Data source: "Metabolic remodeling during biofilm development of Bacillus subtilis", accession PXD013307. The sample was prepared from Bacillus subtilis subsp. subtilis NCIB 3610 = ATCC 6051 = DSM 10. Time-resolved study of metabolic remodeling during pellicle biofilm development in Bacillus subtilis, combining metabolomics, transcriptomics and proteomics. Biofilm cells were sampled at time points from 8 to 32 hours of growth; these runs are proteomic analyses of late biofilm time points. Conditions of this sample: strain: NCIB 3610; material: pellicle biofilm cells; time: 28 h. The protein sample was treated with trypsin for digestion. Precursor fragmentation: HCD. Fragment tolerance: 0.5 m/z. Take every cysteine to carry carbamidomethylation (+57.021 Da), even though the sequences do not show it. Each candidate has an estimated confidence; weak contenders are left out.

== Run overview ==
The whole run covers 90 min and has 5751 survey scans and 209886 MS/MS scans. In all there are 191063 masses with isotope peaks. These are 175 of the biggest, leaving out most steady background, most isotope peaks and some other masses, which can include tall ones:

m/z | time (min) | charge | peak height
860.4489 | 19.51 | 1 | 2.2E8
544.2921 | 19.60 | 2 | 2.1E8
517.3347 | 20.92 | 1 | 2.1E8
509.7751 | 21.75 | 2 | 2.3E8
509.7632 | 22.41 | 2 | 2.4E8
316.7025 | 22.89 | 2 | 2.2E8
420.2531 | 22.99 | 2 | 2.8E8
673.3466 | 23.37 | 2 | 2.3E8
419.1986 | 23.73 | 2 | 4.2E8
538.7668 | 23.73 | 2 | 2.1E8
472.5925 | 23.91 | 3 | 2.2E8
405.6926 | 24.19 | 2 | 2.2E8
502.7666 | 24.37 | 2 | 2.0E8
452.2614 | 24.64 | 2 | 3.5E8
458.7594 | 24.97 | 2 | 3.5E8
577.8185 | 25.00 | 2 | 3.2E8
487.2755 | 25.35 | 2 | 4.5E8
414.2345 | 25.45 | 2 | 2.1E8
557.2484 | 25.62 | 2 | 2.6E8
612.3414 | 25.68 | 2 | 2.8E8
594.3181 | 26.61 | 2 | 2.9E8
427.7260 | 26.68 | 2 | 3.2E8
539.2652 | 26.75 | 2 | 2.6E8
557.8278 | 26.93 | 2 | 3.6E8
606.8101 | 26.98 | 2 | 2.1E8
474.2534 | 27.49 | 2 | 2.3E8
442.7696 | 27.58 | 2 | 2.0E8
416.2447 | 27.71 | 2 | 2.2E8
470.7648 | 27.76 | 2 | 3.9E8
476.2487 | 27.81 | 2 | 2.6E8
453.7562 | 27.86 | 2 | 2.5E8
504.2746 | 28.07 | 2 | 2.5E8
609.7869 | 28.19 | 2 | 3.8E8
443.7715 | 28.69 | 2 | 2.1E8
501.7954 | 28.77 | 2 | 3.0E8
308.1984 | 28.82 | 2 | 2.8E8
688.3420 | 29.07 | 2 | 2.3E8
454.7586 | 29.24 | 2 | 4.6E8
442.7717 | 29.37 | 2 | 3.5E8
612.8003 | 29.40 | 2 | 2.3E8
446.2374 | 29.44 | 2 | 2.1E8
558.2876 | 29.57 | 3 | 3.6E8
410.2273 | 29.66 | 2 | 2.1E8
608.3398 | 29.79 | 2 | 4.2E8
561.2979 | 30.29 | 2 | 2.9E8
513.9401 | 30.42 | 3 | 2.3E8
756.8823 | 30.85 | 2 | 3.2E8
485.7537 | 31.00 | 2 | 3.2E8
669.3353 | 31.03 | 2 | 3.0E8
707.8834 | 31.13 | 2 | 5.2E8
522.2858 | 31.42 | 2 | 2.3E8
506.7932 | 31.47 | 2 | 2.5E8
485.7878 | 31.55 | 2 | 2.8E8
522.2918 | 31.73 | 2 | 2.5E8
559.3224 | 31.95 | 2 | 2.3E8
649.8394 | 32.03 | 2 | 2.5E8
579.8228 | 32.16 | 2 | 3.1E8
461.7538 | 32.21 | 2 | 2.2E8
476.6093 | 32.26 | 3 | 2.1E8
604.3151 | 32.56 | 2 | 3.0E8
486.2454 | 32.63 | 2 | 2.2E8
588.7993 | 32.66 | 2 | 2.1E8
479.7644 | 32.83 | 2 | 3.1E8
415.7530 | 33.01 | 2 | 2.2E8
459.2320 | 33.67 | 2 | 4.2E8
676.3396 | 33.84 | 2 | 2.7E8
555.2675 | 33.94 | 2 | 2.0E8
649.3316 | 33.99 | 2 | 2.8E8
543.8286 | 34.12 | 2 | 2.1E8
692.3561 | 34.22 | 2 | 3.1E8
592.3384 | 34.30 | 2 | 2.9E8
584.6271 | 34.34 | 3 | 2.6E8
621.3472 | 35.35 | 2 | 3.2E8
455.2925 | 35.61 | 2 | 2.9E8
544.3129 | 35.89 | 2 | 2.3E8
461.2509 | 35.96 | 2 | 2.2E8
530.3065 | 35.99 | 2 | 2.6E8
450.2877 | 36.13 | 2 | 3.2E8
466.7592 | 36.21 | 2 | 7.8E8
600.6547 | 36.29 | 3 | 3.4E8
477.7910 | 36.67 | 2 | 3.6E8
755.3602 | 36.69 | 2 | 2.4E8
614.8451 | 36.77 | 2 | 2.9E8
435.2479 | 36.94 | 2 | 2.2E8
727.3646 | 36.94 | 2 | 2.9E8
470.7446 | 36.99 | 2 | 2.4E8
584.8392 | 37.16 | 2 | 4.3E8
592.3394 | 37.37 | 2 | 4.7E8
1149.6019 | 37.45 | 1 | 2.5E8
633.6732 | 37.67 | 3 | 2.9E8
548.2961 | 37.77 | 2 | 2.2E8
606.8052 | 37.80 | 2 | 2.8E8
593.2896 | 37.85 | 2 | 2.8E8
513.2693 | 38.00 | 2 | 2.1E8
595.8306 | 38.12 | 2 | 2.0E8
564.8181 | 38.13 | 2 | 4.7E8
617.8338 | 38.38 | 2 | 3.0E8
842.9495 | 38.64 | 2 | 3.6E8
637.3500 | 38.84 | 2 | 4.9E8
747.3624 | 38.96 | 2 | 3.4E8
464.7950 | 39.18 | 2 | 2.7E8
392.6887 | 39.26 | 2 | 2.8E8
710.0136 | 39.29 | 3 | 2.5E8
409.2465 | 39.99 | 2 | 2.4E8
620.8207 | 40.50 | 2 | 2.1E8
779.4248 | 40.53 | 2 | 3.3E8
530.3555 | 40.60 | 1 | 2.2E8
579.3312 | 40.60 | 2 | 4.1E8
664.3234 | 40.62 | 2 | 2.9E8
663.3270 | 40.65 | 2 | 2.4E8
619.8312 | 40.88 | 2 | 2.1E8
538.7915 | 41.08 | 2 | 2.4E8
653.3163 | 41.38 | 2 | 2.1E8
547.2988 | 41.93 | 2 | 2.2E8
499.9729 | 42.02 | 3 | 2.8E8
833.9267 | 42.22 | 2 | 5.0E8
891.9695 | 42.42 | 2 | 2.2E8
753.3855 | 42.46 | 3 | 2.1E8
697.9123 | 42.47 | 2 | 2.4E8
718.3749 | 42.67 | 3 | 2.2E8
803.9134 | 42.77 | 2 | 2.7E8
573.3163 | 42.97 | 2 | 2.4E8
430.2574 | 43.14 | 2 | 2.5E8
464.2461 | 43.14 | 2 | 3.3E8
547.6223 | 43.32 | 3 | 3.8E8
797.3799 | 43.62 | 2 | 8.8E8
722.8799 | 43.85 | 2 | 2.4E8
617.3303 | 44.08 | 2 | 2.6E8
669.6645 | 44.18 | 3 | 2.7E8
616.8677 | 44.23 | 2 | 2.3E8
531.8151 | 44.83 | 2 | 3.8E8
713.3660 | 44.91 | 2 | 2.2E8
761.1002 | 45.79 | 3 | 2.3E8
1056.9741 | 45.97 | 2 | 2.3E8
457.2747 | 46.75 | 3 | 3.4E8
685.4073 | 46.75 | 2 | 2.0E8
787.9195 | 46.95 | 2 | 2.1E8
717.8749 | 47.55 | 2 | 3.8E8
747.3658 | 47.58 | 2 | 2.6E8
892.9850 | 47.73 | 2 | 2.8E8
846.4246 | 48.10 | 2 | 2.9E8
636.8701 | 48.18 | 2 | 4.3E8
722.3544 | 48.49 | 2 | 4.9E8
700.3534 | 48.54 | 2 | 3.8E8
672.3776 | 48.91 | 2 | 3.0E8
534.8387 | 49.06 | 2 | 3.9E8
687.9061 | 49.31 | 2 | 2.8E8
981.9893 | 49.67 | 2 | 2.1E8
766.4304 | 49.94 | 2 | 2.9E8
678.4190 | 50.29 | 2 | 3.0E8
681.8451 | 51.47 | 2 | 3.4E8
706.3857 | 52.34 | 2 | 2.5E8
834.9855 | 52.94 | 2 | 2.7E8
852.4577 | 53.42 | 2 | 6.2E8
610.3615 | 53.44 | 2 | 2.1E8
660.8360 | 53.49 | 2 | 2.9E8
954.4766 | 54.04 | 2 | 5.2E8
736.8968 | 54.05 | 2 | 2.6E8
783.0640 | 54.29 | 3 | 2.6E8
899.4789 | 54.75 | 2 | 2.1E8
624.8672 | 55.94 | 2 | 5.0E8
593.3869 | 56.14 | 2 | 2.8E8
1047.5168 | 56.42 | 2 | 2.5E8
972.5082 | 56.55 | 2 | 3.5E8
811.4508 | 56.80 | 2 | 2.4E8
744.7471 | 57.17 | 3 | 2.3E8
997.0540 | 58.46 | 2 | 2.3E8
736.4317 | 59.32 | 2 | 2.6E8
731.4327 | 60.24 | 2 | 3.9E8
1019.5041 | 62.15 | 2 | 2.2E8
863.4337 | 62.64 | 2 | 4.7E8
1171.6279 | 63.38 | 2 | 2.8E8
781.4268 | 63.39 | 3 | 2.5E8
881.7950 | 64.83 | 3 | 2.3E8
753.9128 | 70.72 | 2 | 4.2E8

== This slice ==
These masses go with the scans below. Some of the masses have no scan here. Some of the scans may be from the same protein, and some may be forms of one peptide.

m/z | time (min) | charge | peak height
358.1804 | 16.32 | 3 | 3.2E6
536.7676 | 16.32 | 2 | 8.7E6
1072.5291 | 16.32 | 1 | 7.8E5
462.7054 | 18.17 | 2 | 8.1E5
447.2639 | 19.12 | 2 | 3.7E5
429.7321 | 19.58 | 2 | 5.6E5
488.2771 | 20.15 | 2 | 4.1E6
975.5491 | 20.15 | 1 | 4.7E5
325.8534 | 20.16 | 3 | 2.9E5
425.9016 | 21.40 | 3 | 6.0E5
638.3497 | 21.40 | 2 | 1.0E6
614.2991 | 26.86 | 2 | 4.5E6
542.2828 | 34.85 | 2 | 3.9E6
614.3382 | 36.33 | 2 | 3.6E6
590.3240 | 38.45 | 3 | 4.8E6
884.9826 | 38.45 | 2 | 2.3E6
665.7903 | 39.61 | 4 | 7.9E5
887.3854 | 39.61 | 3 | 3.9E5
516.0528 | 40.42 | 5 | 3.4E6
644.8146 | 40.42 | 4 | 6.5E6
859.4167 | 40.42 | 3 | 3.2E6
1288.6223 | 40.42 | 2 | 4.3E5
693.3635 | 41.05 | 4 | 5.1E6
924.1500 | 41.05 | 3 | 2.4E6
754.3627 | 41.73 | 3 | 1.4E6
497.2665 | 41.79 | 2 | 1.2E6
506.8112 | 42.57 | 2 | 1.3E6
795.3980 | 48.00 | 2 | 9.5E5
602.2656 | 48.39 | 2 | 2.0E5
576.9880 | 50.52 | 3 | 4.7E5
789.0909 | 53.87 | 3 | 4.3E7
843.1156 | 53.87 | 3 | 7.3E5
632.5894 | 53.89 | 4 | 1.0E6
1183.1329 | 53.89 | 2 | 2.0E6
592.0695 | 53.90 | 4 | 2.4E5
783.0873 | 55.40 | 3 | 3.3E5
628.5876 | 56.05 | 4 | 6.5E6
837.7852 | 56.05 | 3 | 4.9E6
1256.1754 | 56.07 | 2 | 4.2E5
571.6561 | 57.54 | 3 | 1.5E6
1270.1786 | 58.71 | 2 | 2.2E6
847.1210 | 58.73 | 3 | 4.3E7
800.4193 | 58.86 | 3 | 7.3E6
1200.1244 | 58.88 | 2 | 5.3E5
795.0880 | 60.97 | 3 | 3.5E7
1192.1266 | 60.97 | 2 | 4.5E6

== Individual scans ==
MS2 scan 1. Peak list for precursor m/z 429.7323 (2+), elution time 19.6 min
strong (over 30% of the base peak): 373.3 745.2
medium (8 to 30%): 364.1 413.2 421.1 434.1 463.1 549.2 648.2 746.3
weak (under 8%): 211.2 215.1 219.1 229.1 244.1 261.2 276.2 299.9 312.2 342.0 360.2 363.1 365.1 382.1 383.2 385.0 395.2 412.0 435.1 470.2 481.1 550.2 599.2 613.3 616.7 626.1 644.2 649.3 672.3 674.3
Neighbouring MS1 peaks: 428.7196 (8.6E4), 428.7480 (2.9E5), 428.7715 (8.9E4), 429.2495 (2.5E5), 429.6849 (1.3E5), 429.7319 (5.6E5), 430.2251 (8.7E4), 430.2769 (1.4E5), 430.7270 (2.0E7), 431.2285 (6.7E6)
Top candidate: IPVDASEK, probability 99%
From: Uncharacterized protein YdjG (ydjG, O34434)
Matched peaks:
276.2  y2
363.1  y3
434.1  y4
549.2  y5
648.2  y6
745.2  y7
373.3  y7^2
211.2  b2
364.1  y7-18^2
550.2  y5 iso1
649.3  y6 iso1
746.3  y7 iso1

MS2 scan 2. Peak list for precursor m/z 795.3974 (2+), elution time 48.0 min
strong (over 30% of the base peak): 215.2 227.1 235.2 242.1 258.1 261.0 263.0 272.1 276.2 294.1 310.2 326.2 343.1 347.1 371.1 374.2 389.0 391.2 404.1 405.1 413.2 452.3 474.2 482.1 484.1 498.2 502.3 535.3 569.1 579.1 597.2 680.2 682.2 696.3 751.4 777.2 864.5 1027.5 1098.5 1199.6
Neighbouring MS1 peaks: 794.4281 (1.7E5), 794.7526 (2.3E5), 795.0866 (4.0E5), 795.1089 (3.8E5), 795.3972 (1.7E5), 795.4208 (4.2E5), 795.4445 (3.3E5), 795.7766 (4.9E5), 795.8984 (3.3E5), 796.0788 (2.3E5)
Top candidate: DFQTAYLAGYIAEK, probability 99%
From: Uncharacterized protein YdjG (ydjG, O34434)
Matched peaks:
276.2  y2
347.1  y3
680.2  y6
751.4  y7
864.5  y8
1027.5  y9
1098.5  y10
1199.6  y11
263.0  b2
391.2  b3
474.2  b4-18
235.2  a2
535.3  a5

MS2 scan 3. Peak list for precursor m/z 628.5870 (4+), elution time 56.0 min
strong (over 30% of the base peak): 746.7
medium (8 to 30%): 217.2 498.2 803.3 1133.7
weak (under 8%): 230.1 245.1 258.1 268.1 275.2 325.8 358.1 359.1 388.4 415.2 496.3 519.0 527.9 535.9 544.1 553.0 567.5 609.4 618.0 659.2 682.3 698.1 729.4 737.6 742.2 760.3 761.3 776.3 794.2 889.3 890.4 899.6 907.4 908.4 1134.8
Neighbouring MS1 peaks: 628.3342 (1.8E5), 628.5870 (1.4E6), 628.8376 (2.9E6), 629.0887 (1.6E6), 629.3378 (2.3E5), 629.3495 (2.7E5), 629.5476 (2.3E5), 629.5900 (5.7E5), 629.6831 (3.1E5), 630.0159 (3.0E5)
Top candidate: MLLGEDTFLPCTPHGIVELLKK, probability 90%
From: Bifunctional protein FolD (folD, P54382)
Matched peaks:
275.2  y2
388.4  y3
899.6  y8
519.0  y9^2
1133.7  y10
567.5  y10^2
618.0  y11^2
698.1  y12^2
746.7  y13^2
498.2  y13^3
803.3  y14^2
245.1  b2
358.1  b3
415.2  b4
659.2  b6
760.3  b7
907.4  b8
258.1  y2-17
742.2  b7-18
889.3  b8-18
217.2  a2
761.3  b7 iso1
890.4  b8-18 iso1
908.4  b8 iso1
1134.8  y10 iso1

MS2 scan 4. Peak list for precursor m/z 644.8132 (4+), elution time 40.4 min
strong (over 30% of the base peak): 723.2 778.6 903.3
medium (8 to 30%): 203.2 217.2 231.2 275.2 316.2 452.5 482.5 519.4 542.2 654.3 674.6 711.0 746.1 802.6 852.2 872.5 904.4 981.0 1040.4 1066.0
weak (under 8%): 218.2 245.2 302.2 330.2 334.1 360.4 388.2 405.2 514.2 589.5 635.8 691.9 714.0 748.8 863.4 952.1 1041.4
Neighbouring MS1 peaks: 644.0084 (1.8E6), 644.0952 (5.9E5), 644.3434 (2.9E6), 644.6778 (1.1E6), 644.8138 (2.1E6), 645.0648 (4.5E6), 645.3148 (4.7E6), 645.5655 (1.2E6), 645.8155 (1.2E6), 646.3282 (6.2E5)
Top candidate: TTMLGLGCGLQPGLHHPHMTFDR, probability 99%
From: Amidohydrolase AmhX (amhX, P54983)
Matched peaks:
903.3  y7
452.5  y7^2
1040.4  y8
723.2  y12^2
482.5  y12^3
952.1  y16^2
654.3  y17^3
1066.0  y19^2
711.0  y19^3
203.2  b2
334.1  b3
316.2  b3-18
904.4  y7 iso1
1041.4  y8 iso1

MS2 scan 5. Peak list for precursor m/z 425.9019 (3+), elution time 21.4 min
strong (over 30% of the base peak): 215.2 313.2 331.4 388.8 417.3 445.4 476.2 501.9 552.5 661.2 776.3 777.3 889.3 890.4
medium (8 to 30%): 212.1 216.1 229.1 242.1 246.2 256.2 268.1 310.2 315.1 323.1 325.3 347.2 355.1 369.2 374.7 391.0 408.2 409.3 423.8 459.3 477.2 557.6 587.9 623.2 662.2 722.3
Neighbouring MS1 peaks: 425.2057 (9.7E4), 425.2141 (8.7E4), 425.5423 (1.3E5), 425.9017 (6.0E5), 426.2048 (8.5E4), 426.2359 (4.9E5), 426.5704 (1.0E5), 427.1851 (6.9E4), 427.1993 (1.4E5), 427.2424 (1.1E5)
Top candidate: TATIIDGKETAR, probability 99%
From: Bifunctional protein FolD (folD, P54382)
Matched peaks:
347.2  y3
476.2  y4
661.2  y6
331.4  y6^2
776.3  y7
388.8  y7^2
889.3  y8
445.4  y8^2
501.9  y9^2
552.5  y10^2
587.9  y11^2
229.1  y2-17
369.2  b4-18
246.2  y2 or a3
477.2  y4 iso1
662.2  y6 iso1
777.3  y7 iso1
890.4  y8 iso1

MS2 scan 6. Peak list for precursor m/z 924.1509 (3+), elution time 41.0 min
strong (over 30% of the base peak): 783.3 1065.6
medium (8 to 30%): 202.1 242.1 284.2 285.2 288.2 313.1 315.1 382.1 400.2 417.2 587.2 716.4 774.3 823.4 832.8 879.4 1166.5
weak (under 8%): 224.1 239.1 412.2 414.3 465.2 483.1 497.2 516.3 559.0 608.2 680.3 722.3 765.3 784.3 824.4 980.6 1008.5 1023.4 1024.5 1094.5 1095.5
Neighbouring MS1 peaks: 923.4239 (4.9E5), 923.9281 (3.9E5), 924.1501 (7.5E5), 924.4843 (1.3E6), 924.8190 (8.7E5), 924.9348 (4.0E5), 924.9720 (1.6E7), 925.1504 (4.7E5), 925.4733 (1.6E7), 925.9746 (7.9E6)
Top candidate: SNIVGKPVGQLLLNENATVTYCHSR, probability 90%
From: Bifunctional protein FolD (folD, P54382)
Matched peaks:
722.3  y5
823.4  y6
412.2  y6^2
1023.4  y8
1094.5  y9
783.3  y13^2
202.1  b2
315.1  b3
414.3  b4
980.6  b10
382.1  y3-17
1065.6  a11
1095.5  y9 iso1

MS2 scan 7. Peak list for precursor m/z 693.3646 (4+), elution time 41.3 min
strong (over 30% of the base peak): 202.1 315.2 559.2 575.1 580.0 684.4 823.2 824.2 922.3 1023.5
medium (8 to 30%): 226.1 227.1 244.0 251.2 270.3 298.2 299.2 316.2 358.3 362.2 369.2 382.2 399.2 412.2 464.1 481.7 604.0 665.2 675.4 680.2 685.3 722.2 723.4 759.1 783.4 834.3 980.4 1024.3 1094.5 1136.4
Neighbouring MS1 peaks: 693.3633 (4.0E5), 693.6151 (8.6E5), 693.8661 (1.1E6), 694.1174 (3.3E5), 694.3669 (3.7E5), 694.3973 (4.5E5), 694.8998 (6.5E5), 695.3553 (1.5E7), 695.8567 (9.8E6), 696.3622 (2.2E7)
Same neutral mass as scan 6, at another charge and at about the same time. Recurring here: scan 6's b2, b3, b10, y5, y6, y6^2, y8 and y9.
Top candidate: SNIVGKPVGQLLLNENATVTYCHSR, probability 90%
From: Bifunctional protein FolD (folD, P54382)
Matched peaks:
399.2  y3
559.2  y4
722.2  y5
823.2  y6
412.2  y6^2
922.3  y7
1023.5  y8
1094.5  y9
202.1  b2
315.2  b3
980.4  b10
604.0  b12^2
244.0  y2-18
382.2  y3-17
298.2  b3-17
834.3  b9-18
824.2  y6 iso1
1024.3  y8 iso1

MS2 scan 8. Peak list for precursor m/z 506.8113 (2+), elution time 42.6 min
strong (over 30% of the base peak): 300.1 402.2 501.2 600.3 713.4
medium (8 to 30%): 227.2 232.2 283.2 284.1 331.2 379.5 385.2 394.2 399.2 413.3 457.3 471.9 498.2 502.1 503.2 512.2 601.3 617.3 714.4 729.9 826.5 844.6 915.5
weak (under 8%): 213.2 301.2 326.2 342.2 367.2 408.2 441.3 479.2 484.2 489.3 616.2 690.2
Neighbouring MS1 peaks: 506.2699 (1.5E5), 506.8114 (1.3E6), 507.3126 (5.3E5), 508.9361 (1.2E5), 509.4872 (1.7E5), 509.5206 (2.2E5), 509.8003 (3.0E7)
Top candidate: ADILVVAVGR, probability 99%
From: Bifunctional protein FolD (folD, P54382)
Matched peaks:
232.2  y2
331.2  y3
402.2  y4
501.2  y5
600.3  y6
713.4  y7
826.5  y8
300.1  b3
413.3  b4
512.2  b5
385.2  a4 or y4-17
502.1  y5 iso1
601.3  y6 iso1
714.4  y7 iso1

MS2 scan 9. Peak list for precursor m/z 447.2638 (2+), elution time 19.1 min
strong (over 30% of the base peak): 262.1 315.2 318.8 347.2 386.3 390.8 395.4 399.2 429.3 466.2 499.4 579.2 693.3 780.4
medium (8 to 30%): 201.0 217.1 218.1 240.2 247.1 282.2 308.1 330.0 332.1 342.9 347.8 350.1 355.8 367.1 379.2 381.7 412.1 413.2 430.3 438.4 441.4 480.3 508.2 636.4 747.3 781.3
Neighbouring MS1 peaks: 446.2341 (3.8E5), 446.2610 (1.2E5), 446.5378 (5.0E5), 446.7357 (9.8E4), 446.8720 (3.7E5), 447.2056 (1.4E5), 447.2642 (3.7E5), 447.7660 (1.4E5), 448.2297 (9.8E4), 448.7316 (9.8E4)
Top candidate: LSGHLAPAK, probability 99%
From: Uncharacterized protein YdjG (ydjG, O34434)
Matched peaks:
218.1  y2
315.2  y3
386.3  y4
499.4  y5
636.4  y6
318.8  y6^2
693.3  y7
347.2  y7^2
780.4  y8
390.8  y8^2
201.0  b2
508.2  b5
579.2  b6
747.3  b8
367.1  a4
480.3  a5
438.4  parent-18^2
781.3  y8 iso1

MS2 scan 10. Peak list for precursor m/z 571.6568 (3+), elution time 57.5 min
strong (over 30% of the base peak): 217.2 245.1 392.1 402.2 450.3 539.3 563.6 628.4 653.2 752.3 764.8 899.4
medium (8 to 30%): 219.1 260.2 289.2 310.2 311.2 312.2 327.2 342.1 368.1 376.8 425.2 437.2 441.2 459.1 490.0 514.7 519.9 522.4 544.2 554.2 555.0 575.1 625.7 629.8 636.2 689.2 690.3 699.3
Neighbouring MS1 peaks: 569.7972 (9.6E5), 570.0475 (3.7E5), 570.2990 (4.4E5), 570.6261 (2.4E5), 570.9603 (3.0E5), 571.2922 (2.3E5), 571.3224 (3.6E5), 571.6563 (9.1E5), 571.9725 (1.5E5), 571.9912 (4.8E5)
Top candidate: NAMFTGIHILANAVLK, probability 90%
From: Amidohydrolase AmhX (amhX, P54983)
Matched peaks:
260.2  y2
544.2  y5
490.0  y9^2
327.2  y9^3
575.1  y11^2
625.7  y12^2
699.3  y13^2
764.8  y14^2
289.2  a3

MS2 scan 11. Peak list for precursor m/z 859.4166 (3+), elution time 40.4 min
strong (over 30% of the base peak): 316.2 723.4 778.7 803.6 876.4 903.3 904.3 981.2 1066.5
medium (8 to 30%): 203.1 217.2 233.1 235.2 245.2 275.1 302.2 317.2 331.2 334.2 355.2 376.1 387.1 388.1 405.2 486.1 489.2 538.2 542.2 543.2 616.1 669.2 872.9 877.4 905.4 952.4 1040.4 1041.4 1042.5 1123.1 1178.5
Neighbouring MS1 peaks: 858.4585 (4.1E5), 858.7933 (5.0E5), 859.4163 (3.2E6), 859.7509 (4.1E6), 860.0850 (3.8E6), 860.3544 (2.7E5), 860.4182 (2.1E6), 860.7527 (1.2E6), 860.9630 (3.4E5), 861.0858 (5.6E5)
Same neutral mass as scan 4, at another charge and at about the same time. Recurring here: scan 4's b2, b3, y7, y8 and y16^2.
Top candidate: TTMLGLGCGLQPGLHHPHMTFDR, probability 90%
From: Amidohydrolase AmhX (amhX, P54983)
Matched peaks:
538.2  y4
669.2  y5
903.3  y7
1040.4  y8
952.4  y16^2
203.1  b2
334.2  b3
316.2  b3-18
486.1  b5-18

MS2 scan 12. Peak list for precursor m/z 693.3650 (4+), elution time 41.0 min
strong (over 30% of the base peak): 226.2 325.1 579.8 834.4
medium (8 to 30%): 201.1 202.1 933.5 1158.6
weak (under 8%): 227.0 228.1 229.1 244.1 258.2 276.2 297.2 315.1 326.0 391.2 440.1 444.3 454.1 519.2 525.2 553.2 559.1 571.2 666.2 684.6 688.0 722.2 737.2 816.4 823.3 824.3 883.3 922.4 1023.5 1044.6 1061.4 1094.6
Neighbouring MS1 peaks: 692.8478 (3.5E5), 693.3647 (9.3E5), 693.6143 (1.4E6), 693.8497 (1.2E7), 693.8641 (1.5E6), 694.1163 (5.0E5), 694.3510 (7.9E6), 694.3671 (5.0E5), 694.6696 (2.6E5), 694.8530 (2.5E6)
The same neutral mass as scan 6, in a different charge state and at about the same time. Shared peaks include scan 6's b3, y5, y6, y8 and y9.
Top candidate: SNIVGKPVGQLLLNENATVTYCHSR, probability 90%
From: Bifunctional protein FolD (folD, P54382)
Matched peaks:
559.1  y4
722.2  y5
823.3  y6
922.4  y7
1023.5  y8
1094.6  y9
315.1  b3
244.1  y2-18
454.1  b5-17
834.4  b9-18
824.3  y6 iso1

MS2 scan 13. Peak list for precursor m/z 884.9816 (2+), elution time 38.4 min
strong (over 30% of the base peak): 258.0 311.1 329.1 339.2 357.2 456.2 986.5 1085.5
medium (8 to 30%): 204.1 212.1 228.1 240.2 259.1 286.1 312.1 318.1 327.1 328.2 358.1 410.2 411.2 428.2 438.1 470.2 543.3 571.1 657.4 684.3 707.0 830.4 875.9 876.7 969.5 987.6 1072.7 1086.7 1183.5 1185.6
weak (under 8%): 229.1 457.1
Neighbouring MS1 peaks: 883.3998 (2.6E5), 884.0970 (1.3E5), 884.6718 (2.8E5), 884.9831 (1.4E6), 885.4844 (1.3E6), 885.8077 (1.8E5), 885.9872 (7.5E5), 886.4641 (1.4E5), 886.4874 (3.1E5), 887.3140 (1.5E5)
Top candidate: EGAVVIDVGVNRLENGK, probability 99%
From: Bifunctional protein FolD (folD, P54382)
Matched peaks:
204.1  y2
318.1  y3
830.4  y7
986.5  y9
1085.5  y10
657.4  y12^2
707.0  y13^2
258.0  b3
357.2  b4
456.2  b5
684.3  b7
969.5  y9-17
1183.5  y11-17
240.2  b3-18
339.2  b4-18
438.1  b5-18
329.1  a4
428.2  a5
543.3  y5-17 or y10^2
875.9  parent-18^2
358.1  b4 iso1
457.1  b5 iso1
987.6  y9 iso1
1086.7  y10 iso1

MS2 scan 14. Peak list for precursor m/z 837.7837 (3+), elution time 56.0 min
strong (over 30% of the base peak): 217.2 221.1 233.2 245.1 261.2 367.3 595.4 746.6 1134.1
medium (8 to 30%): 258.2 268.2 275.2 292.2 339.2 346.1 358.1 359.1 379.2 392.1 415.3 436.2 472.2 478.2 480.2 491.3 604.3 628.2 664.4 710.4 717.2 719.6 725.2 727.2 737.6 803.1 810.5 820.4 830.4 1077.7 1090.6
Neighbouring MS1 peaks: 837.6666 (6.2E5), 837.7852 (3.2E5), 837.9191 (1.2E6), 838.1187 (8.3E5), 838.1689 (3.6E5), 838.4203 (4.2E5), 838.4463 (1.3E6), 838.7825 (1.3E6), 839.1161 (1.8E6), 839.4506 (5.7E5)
Same neutral mass as scan 3, at another charge and at about the same time. The peaks in common include that scan's b2, b3, b4, y2, y13^2 and y14^2.
Top candidate: MLLGEDTFLPCTPHGIVELLKK, probability 90%
From: Bifunctional protein FolD (folD, P54382)
Matched peaks:
275.2  y2
746.6  y13^2
803.1  y14^2
1077.7  y19^2
1134.1  y20^2
245.1  b2
358.1  b3
415.3  b4
258.2  y2-17
737.6  y13-18^2
217.2  a2

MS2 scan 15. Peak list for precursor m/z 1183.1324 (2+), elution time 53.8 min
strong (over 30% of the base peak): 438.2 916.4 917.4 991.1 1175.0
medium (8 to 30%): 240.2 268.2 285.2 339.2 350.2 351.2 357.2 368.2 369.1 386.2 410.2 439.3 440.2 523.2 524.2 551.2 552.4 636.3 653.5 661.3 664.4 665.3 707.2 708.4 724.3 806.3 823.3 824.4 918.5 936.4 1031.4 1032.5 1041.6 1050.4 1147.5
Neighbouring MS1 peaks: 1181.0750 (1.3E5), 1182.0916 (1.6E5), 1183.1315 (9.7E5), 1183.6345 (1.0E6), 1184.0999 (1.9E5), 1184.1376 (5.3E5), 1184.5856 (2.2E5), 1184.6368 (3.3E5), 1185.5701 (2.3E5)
Top candidate: QGVTPGLAVILIGDDPASHSYVR, probability 90%
From: Bifunctional protein FolD (folD, P54382)
Matched peaks:
524.2  y4
661.3  y5
916.4  y8
1031.4  y9
285.2  b3
386.2  b4
653.5  b7
724.3  b8
823.3  b9
936.4  b10
268.2  b3-17
368.2  b4-18
369.1  b4-17
523.2  b6-17
636.3  b7-17
707.2  b8-17
806.3  b9-17
1175.0  parent-17^2
708.4  b8-17 iso1
824.4  b9 iso1

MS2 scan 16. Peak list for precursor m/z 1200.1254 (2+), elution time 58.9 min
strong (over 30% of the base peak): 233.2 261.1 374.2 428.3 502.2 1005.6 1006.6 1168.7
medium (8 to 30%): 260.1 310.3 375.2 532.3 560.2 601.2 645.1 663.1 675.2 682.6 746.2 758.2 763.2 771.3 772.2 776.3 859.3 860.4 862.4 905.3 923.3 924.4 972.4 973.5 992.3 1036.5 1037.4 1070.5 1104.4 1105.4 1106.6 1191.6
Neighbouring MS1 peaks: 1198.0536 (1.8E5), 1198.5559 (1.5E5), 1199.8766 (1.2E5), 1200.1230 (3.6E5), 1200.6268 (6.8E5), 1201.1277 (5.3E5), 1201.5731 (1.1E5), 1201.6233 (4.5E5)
Top candidate: M[+15.9949]LLGEDTFLPCTPHGIVELLK, probability 99%
From: Bifunctional protein FolD (folD, P54382)
Matched peaks:
260.1  y2
502.2  y4
601.2  y5
771.3  y7
1005.6  y9
682.6  y12^2
261.1  b2
374.2  b3
560.2  b5
675.2  b6
776.3  b7
923.3  b8
1036.5  b9
758.2  b7-18
905.3  b8-18
233.2  a2
532.3  a5
1070.5  b19^2 or y19^2
375.2  b3 iso1
1006.6  y9 iso1

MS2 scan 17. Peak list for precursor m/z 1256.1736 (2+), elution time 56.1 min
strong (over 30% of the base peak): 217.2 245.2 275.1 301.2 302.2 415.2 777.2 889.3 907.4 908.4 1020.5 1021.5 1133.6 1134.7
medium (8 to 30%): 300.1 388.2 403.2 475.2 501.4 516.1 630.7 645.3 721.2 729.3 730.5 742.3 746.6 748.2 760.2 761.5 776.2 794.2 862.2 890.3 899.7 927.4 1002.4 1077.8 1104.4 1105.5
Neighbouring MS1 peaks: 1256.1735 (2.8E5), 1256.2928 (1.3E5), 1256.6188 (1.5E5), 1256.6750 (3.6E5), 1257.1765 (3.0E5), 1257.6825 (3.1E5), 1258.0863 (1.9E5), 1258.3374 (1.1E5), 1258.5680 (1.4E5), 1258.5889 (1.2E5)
The same neutral mass as scan 14, at another charge and at about the same time. Recurring here: scan 14's b2, b4, y2, y13^2 and y19^2.
Top candidate: MLLGEDTFLPCTPHGIVELLKK, probability 99%
From: Bifunctional protein FolD (folD, P54382)
Matched peaks:
275.1  y2
388.2  y3
501.4  y4
729.3  y6
899.7  y8
1133.6  y10
746.6  y13^2
927.4  y16^2
1077.8  y19^2
245.2  b2
415.2  b4
760.2  b7
907.4  b8
1020.5  b9
742.3  b7-18
889.3  b8-18
1002.4  b9-18
217.2  a2
516.1  a5
890.3  b8-18 iso1
908.4  b8 iso1

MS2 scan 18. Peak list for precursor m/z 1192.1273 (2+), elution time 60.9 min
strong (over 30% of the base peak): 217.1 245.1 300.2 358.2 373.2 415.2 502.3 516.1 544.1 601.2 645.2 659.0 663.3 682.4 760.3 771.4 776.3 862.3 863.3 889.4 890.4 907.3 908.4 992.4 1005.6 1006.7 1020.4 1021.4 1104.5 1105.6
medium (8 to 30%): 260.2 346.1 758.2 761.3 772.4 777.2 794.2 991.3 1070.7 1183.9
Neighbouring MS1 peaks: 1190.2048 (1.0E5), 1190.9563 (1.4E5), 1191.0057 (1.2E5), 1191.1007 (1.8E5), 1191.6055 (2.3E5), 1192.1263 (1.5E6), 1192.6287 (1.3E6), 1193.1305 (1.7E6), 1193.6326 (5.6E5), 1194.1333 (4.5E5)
Compared with scan 16, this peptide measures about 16.00 Da lighter. The peaks in common include that scan's y2, y4, y7, y9 and y12^2. Moved by the same mass: that scan's b2 to 245.1, b3 to 358.2, b5 to 544.1, b7 to 760.3, b8 to 907.3.
Top candidate: MLLGEDTFLPCTPHGIVELLK, probability 99%
From: Bifunctional protein FolD (folD, P54382)
Matched peaks:
260.2  y2
373.2  y3
502.3  y4
771.4  y7
908.4  y8
1005.6  y9
682.4  y12^2
245.1  b2
358.2  b3
415.2  b4
544.1  b5
760.3  b7
907.3  b8
1020.4  b9
889.4  b8-18
217.1  a2
992.4  a9
1183.9  parent-17^2
772.4  y7 iso1
890.4  b8-18 iso1

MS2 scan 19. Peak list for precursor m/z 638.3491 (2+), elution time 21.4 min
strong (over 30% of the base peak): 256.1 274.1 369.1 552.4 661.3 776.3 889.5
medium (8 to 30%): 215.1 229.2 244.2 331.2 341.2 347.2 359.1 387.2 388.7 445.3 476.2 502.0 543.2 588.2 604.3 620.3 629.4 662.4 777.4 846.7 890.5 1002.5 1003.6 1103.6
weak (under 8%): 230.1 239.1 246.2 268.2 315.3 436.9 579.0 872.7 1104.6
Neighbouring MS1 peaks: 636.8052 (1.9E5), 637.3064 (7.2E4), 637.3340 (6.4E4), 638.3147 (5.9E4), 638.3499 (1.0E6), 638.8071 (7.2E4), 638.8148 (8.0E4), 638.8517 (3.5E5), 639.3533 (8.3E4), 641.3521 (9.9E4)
The same neutral mass as scan 5, in a different charge state and at about the same time. Shared peaks include that scan's y6, y6^2, y7, y7^2, y8, y8^2, y9^2 and y10^2.
Top candidate: TATIIDGKETAR, probability 99%
From: Bifunctional protein FolD (folD, P54382)
Matched peaks:
347.2  y3
476.2  y4
604.3  y5
661.3  y6
331.2  y6^2
776.3  y7
388.7  y7^2
889.5  y8
445.3  y8^2
1002.5  y9
502.0  y9^2
1103.6  y10
552.4  y10^2
274.1  b3
387.2  b4
229.2  y2-17
579.0  y11-18^2
256.1  b3-18
369.1  b4-18
359.1  a4
629.4  parent-18^2
662.4  y6 iso1
777.4  y7 iso1
890.5  y8 iso1
1003.6  y9 iso1
1104.6  y10 iso1

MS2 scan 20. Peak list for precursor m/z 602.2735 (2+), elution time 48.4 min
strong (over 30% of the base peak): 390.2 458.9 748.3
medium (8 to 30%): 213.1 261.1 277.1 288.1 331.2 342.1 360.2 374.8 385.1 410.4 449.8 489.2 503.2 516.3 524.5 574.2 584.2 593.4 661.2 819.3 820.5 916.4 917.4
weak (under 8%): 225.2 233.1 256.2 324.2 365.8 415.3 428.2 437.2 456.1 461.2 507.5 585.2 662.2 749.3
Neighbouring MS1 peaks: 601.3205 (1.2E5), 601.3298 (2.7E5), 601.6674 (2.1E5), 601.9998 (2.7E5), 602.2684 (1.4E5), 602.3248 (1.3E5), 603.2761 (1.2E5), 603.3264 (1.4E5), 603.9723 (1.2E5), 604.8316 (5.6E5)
Top candidate: GDDPASHSYVR, probability 99%
From: Bifunctional protein FolD (folD, P54382)
Matched peaks:
437.2  y3
661.2  y5
331.2  y5^2
748.3  y6
374.8  y6^2
819.3  y7
410.4  y7^2
916.4  y8
458.9  y8^2
516.3  y9^2
288.1  b3
385.1  b4
456.1  b5
256.2  y2-18
365.8  y6-18^2
449.8  y8-18^2
428.2  a5
593.4  parent-18^2
820.5  y7 iso1
917.4  y8 iso1

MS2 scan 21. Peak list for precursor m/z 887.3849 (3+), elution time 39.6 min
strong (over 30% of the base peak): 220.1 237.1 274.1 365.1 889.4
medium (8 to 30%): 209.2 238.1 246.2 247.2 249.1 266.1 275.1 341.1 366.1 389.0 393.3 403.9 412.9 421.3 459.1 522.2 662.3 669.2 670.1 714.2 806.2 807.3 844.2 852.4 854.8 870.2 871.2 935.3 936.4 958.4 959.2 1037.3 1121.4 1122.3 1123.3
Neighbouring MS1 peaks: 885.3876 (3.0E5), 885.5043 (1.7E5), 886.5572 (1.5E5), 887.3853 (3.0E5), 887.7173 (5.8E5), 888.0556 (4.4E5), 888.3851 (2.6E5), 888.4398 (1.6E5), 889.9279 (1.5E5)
Top candidate: VHQYEEGDYICTETEHFEAFR, probability 99%
From: Uncharacterized protein YdjG (ydjG, O34434)
Matched peaks:
393.3  y3
522.2  y4
669.2  y5
806.2  y6
403.9  y6^2
935.3  y7
237.1  b2
365.1  b3
958.4  b8
1121.4  b9
209.2  a2

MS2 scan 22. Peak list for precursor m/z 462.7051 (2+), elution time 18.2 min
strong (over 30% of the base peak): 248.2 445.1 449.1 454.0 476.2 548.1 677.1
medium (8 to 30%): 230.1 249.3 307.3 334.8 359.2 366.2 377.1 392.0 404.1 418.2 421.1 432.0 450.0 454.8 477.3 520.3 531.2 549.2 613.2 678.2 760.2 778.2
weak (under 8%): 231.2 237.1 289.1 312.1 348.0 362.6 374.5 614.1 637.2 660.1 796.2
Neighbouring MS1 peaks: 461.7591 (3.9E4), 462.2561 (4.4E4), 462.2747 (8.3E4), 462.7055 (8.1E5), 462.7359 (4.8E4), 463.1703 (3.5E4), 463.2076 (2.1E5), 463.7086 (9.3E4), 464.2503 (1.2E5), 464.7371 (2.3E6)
Top candidate: no confident match

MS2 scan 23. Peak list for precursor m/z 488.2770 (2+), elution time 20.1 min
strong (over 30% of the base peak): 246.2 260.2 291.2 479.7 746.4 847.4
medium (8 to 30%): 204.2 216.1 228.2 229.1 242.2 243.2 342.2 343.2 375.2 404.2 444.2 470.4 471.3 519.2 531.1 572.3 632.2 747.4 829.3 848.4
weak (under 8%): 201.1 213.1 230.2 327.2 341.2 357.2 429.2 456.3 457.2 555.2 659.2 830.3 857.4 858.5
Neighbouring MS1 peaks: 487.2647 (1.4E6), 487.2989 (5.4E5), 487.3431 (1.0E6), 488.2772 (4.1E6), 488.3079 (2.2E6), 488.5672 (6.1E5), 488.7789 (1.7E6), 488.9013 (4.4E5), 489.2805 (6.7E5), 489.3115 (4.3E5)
Top candidate: KTNIDLSGK, probability 99%
From: Bifunctional protein FolD (folD, P54382)
Matched peaks:
204.2  y2
291.2  y3
404.2  y4
519.2  y5
260.2  y5^2
632.2  y6
746.4  y7
847.4  y8
229.1  b4^2
572.3  b5
829.3  b8
213.1  b2-17
327.2  b3-17
555.2  b5-17
429.2  a4
479.7  parent-18^2
747.4  y7 iso1
848.4  y8 iso1

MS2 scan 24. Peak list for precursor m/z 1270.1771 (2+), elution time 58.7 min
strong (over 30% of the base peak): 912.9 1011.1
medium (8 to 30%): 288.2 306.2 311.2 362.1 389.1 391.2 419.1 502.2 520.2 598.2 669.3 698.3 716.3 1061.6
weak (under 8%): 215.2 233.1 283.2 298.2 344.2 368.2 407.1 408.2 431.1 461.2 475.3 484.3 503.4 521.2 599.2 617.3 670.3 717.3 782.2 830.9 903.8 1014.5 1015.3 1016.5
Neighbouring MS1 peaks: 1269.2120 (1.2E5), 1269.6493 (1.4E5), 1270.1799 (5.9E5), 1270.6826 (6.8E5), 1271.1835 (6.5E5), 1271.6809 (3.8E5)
Top candidate: ASFITPVPGGVGPMTITMLAHNTVK, probability 90%
From: Bifunctional protein FolD (folD, P54382)
Matched peaks:
461.2  y4
598.2  y5
669.3  y6
782.2  y7
1014.5  y9
912.9  y18^2
306.2  b3
419.1  b4
520.2  b5
617.3  b6
716.3  b7
288.2  b3-18
502.2  b5-18
698.3  b7-18
391.2  a4
521.2  b5 iso1
717.3  b7 iso1
1015.3  y9 iso1

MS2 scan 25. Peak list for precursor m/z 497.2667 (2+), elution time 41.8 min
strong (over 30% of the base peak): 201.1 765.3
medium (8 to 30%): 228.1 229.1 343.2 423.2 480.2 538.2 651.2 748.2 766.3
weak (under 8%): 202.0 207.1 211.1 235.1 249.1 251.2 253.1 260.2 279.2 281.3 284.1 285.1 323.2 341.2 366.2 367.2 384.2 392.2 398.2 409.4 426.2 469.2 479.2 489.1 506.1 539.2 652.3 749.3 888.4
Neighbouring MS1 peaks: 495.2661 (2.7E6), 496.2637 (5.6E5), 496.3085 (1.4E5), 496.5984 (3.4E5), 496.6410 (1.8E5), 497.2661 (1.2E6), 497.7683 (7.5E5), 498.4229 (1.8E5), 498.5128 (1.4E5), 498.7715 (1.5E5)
Top candidate: DINLDYLK, probability 99%
From: Uncharacterized protein YdjG (ydjG, O34434)
Matched peaks:
260.2  y2
423.2  y3
538.2  y4
651.2  y5
765.3  y6
229.1  b2
343.2  b3
748.2  y6-17
211.1  b2-18
201.1  a2
539.2  y4 iso1
652.3  y5 iso1
749.3  y6-17 iso1
766.3  y6 iso1

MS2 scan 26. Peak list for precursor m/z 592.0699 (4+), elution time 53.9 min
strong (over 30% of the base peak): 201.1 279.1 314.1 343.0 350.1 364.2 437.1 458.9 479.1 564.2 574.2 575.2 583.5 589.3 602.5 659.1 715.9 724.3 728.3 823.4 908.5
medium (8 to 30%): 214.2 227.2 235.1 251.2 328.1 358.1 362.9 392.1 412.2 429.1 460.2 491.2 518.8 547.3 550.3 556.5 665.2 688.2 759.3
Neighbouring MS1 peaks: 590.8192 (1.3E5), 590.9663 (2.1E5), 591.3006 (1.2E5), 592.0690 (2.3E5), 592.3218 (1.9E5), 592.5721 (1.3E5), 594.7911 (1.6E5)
Top candidate: QGVTPGLAVILIGDDPASHSYVR, probability 90%
From: Bifunctional protein FolD (folD, P54382)
Matched peaks:
437.1  y3
458.9  y8^2
602.5  y11^2
724.3  b8
823.4  b9
412.2  b9^2
358.1  a4
659.1  y12^2 or b14-18^2

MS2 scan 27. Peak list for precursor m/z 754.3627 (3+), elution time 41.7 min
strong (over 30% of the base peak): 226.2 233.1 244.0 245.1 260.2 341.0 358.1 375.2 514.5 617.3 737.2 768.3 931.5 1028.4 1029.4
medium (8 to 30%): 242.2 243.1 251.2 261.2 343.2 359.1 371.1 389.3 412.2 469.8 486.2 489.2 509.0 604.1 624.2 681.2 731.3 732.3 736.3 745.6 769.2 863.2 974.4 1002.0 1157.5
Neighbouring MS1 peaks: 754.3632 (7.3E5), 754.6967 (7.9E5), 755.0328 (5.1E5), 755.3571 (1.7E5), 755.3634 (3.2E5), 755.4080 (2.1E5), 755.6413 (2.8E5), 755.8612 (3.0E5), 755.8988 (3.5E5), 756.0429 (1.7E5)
Top candidate: MKDELMDKLEPYSYEELK, probability 99%
From: Uncharacterized protein YdjG (ydjG, O34434)
Matched peaks:
260.2  y2
389.3  y3
681.2  y5
768.3  y6
931.5  y7
1028.4  y8
1157.5  y9
375.2  b3
412.2  b10^3
371.1  y3-18
358.1  b3-17
486.2  b4-18
731.3  b6-17
974.4  b8-17
242.2  y2-18 or b2-18
243.1  b2-17 or y2-17
617.3  b5 or b10^2
863.2  b7 or b14-18^2
1029.4  y8 iso1

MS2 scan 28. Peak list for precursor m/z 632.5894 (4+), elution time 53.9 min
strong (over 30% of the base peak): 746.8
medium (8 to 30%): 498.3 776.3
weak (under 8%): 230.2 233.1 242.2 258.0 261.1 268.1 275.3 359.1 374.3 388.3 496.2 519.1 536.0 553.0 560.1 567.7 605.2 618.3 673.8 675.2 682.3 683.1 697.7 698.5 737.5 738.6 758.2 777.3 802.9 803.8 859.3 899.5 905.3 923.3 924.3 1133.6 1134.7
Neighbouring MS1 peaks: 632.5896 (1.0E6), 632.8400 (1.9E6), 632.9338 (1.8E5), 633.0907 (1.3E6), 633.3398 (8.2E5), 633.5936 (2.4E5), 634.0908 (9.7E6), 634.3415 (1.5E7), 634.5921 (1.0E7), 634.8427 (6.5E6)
Relative to scan 17, this peptide measures about 16.00 Da heavier. Shared peaks include scan 17's y2, y3 and y8. Shifted by that mass: that scan's b2 to 261.1, b7 to 776.3, b8 to 923.3.
Top candidate: M[+15.9949]LLGEDTFLPCTPHGIVELLKK, probability 99%
From: Bifunctional protein FolD (folD, P54382)
Matched peaks:
275.3  y2
388.3  y3
899.5  y8
498.3  y13^3
802.9  y14^2
261.1  b2
374.3  b3
560.1  b5
675.2  b6
776.3  b7
923.3  b8
758.2  b7-18
233.1  a2
746.8  y13^2 or b13^2
777.3  b7 iso1

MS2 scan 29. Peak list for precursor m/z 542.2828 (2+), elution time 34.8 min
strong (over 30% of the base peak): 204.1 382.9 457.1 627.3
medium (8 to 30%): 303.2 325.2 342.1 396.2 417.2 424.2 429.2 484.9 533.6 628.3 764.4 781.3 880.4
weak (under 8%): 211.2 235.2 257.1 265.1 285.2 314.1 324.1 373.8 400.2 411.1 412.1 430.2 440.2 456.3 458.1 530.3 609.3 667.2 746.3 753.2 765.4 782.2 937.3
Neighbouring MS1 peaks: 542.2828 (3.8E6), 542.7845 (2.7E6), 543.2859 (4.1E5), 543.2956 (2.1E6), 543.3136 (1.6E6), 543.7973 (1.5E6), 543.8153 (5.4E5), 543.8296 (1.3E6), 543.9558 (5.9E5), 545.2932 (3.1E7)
Top candidate: DGFHPLNVGK, probability 99%
From: Bifunctional protein FolD (folD, P54382)
Matched peaks:
204.1  y2
303.2  y3
417.2  y4
530.3  y5
627.3  y6
314.1  y6^2
764.4  y7
382.9  y7^2
456.3  y8^2
484.9  y9^2
457.1  b4
667.2  b6
781.3  b7
880.4  b8
937.3  b9
285.2  y3-18
400.2  y4-17
609.3  y6-18
429.2  a4
753.2  a7
458.1  b4 iso1
628.3  y6 iso1
765.4  y7 iso1
782.2  b7 iso1

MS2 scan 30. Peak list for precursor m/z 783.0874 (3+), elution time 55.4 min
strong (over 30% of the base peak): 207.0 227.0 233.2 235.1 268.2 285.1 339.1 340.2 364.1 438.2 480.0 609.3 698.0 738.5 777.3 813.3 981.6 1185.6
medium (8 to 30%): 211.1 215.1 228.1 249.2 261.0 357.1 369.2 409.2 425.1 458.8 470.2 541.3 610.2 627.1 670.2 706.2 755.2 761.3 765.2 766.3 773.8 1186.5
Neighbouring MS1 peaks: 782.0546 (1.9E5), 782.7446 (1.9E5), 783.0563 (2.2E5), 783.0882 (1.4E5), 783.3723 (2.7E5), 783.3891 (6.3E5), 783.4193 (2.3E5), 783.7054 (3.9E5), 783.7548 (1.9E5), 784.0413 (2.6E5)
Top candidate: QGVTPGLAVILIGD[-18.0106]DPASHSYVR, probability 15%; or QGVTPGLAVILIGDD[-18.0106]PASHSYVR, probability 15%
The site of the modification is ambiguous.
From: Bifunctional protein FolD (folD, P54382), if the peptide is right
Matched peaks (top candidate):
458.8  y8^2
1185.6  y11
981.6  y19^2
285.1  b3
765.2  b16^2
268.2  b3-17
369.2  b4-17
706.2  y13^2 or b8-18
777.3  parent-18^3
1186.5  y11 iso1

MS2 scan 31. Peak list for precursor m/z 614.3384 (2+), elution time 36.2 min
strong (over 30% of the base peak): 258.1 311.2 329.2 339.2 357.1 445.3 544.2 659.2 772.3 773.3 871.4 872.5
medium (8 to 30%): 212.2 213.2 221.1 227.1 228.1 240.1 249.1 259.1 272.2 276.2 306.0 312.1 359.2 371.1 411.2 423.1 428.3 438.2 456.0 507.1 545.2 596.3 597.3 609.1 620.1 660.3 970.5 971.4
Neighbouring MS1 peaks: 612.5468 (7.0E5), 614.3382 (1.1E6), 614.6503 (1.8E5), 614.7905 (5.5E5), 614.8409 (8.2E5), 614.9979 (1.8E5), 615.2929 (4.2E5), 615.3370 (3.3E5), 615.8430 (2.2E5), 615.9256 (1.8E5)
Against scan 13, this peptide measures about 541.29 Da lighter. The peaks in common include scan 13's b3 and b4. Shifted by that mass: scan 13's y9 to 445.3 (y4 here), y10 to 544.2 (y5 here).
Top candidate: EGAVVIDVGVNR, probability 99%
From: Bifunctional protein FolD (folD, P54382)
Matched peaks:
445.3  y4
544.2  y5
659.2  y6
772.3  y7
871.4  y8
970.5  y9
258.1  b3
357.1  b4
371.1  y3-17
240.1  b3-18
339.2  b4-18
438.2  b5-18
545.2  y5 iso1
660.3  y6 iso1
773.3  y7 iso1
872.5  y8 iso1
971.4  y9 iso1

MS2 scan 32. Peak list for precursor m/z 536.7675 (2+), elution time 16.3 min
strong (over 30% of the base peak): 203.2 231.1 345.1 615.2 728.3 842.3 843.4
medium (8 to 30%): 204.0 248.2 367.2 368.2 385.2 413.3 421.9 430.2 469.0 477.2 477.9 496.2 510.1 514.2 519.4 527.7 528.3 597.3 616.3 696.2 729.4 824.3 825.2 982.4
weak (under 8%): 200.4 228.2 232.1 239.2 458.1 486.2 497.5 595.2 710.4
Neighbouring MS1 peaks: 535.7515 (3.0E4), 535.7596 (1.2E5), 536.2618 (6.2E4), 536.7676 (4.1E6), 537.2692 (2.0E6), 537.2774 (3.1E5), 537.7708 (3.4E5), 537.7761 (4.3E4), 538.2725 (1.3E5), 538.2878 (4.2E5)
Top candidate: TENITEHTK, probability 99%
From: Bifunctional protein FolD (folD, P54382)
Matched peaks:
248.2  y2
385.2  y3
514.2  y4
615.2  y5
728.3  y6
842.3  y7
421.9  y7^2
486.2  y8^2
231.1  b2
345.1  b3
458.1  b4
825.2  b7
367.2  y3-18
496.2  y4-18
597.3  y5-18
710.4  y6-18
203.2  a2
430.2  a4
527.7  parent-18^2
616.3  y5 iso1
729.4  y6 iso1
843.4  y7 iso1

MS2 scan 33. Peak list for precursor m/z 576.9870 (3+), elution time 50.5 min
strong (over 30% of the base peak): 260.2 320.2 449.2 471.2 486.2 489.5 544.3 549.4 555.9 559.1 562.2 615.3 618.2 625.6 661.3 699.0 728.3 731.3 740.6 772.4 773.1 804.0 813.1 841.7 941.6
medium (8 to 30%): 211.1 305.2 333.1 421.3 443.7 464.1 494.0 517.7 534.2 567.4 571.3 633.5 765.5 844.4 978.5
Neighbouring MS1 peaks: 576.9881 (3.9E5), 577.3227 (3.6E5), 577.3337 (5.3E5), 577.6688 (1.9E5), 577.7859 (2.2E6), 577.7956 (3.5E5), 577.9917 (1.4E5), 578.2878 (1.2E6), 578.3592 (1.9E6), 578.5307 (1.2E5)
Relative to scan 10, the neutral mass is about 15.99 Da heavier. Recurring here: scan 10's y2, y5, y12^2 and y13^2. Moved by the same mass, divided by the ion's charge: that scan's y14^2 to 772.4.
Top candidate: NAM[+15.9949]FTGIHILANAVLK, probability 99%
From: Amidohydrolase AmhX (amhX, P54983)
Matched peaks:
260.2  y2
544.3  y5
615.3  y6
728.3  y7
421.3  y8^2
978.5  y9
625.6  y12^2
699.0  y13^2
772.4  y14^2
333.1  b3
305.2  a3

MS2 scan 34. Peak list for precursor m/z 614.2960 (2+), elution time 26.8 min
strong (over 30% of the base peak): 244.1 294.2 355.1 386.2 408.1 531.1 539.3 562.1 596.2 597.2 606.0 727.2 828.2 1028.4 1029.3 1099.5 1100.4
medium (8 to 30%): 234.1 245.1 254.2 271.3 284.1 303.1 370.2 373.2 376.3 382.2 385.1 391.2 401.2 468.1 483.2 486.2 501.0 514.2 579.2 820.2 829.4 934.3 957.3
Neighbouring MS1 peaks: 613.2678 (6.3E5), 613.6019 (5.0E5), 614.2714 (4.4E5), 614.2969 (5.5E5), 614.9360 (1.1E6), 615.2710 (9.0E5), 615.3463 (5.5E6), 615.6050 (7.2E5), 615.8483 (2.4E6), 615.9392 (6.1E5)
Top candidate: KAAETMGMNFK, probability 99%
From: Bifunctional protein FolD (folD, P54382)
Matched peaks:
294.2  y2
408.1  y3
539.3  y4
596.2  y5
727.2  y6
828.2  y7
957.3  y8
1028.4  y9
1099.5  y10
271.3  b3
501.0  b5
820.2  b8
934.3  b9
391.2  y3-17
579.2  y5-17
382.2  b4-18
483.2  b5-18
606.0  parent-17^2
597.2  y5 iso1
829.4  y7 iso1
1029.3  y9 iso1
1100.4  y10 iso1

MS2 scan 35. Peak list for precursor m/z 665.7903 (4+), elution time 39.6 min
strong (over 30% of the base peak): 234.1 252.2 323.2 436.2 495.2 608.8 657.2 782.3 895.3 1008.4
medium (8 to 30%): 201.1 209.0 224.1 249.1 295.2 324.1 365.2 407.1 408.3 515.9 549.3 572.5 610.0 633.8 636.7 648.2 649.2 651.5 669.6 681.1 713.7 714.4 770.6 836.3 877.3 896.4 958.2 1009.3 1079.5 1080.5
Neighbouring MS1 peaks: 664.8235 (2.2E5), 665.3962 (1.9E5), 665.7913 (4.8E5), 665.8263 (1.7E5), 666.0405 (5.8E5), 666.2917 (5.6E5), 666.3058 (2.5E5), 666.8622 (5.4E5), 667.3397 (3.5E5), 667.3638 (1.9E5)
Same neutral mass as scan 21, at another charge and at about the same time. The peaks in common include scan 21's b3, b8 and y5.
Top candidate: VHQYEEGDYICTETEHFEAFR, probability 90%
From: Uncharacterized protein YdjG (ydjG, O34434)
Matched peaks:
669.6  y5
633.8  y10^2
770.6  y12^2
365.2  b3
657.2  b5
958.2  b8
608.8  b10-18^2
209.0  a2
713.7  y11^2 or b17^3

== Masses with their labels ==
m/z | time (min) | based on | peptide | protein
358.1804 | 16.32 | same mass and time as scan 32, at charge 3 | TENITEHTK | folD
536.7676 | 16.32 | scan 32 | TENITEHTK | folD
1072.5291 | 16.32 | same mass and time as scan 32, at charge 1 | TENITEHTK | folD
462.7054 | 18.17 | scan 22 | unlabelled | -
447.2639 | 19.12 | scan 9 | LSGHLAPAK | ydjG
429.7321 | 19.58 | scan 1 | IPVDASEK | ydjG
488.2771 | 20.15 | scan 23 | KTNIDLSGK | folD
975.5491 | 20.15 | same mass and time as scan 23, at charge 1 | KTNIDLSGK | folD
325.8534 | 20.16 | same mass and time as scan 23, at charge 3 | KTNIDLSGK | folD
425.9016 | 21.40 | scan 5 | TATIIDGKETAR | folD
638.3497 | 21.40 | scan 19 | TATIIDGKETAR | folD
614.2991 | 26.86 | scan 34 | KAAETMGMNFK | folD
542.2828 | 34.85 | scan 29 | DGFHPLNVGK | folD
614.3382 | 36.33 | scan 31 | EGAVVIDVGVNR | folD
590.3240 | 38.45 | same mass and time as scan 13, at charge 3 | EGAVVIDVGVNRLENGK | folD
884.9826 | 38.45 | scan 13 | EGAVVIDVGVNRLENGK | folD
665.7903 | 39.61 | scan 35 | VHQYEEGDYICTETEHFEAFR | ydjG
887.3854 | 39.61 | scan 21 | VHQYEEGDYICTETEHFEAFR | ydjG
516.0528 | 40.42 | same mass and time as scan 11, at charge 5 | TTMLGLGCGLQPGLHHPHMTFDR | amhX
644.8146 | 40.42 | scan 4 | TTMLGLGCGLQPGLHHPHMTFDR | amhX
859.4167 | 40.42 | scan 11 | TTMLGLGCGLQPGLHHPHMTFDR | amhX
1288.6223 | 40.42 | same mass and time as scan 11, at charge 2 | TTMLGLGCGLQPGLHHPHMTFDR | amhX
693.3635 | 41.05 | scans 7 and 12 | SNIVGKPVGQLLLNENATVTYCHSR | folD
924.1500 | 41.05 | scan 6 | SNIVGKPVGQLLLNENATVTYCHSR | folD
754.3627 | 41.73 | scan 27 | MKDELMDKLEPYSYEELK | ydjG
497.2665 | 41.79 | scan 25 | DINLDYLK | ydjG
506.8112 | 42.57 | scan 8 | ADILVVAVGR | folD
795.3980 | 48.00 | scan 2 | DFQTAYLAGYIAEK | ydjG
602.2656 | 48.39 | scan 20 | GDDPASHSYVR | folD
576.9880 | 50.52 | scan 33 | NAM[+15.9949]FTGIHILANAVLK | amhX
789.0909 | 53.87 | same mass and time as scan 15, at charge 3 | QGVTPGLAVILIGDDPASHSYVR | folD
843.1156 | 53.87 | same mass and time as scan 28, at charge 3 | M[+15.9949]LLGEDTFLPCTPHGIVELLKK | folD
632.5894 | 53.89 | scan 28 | M[+15.9949]LLGEDTFLPCTPHGIVELLKK | folD
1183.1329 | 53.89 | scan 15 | QGVTPGLAVILIGDDPASHSYVR | folD
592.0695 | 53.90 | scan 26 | QGVTPGLAVILIGDDPASHSYVR | folD
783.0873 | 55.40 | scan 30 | QGVTPGLAVILIGD[-18.0106]DPASHSYVR (only a guess) | folD, if the peptide is right
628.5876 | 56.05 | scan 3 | MLLGEDTFLPCTPHGIVELLKK | folD
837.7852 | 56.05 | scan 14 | MLLGEDTFLPCTPHGIVELLKK | folD
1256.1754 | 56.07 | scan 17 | MLLGEDTFLPCTPHGIVELLKK | folD
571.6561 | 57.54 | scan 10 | NAMFTGIHILANAVLK | amhX
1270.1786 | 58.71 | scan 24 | ASFITPVPGGVGPMTITMLAHNTVK | folD
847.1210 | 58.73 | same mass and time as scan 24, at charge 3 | ASFITPVPGGVGPMTITMLAHNTVK | folD
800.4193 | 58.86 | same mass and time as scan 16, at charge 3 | M[+15.9949]LLGEDTFLPCTPHGIVELLK | folD
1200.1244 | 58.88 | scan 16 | M[+15.9949]LLGEDTFLPCTPHGIVELLK | folD
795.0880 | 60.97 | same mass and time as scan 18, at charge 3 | MLLGEDTFLPCTPHGIVELLK | folD
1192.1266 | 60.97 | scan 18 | MLLGEDTFLPCTPHGIVELLK | folD

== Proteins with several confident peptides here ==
- Scans 1, 2, 9, 21, 25, 27 and 35: 6 peptides of Uncharacterized protein YdjG (ydjG, O34434). These scans cover residues 87-95 and 158-226 of its 341 residues.
- Scans 3, 5, 6, 7, 8, 12, 13, 14, 15, 16, 17, 18, 19, 20, 23, 24, 26, 28, 29, 31, 32 and 34: 14 peptides of Bifunctional protein FolD (folD, P54382). These scans cover residues 2-13, 29-51, 55-65, 120-159, 167-200, 202-211, 222-238 and 252-276 of its 283 residues. Scan 30 may belong here too.
- Scans 4, 10, 11 and 33: 2 peptides of Amidohydrolase AmhX (amhX, P54983). These scans cover residues 331-369 of its 383 residues.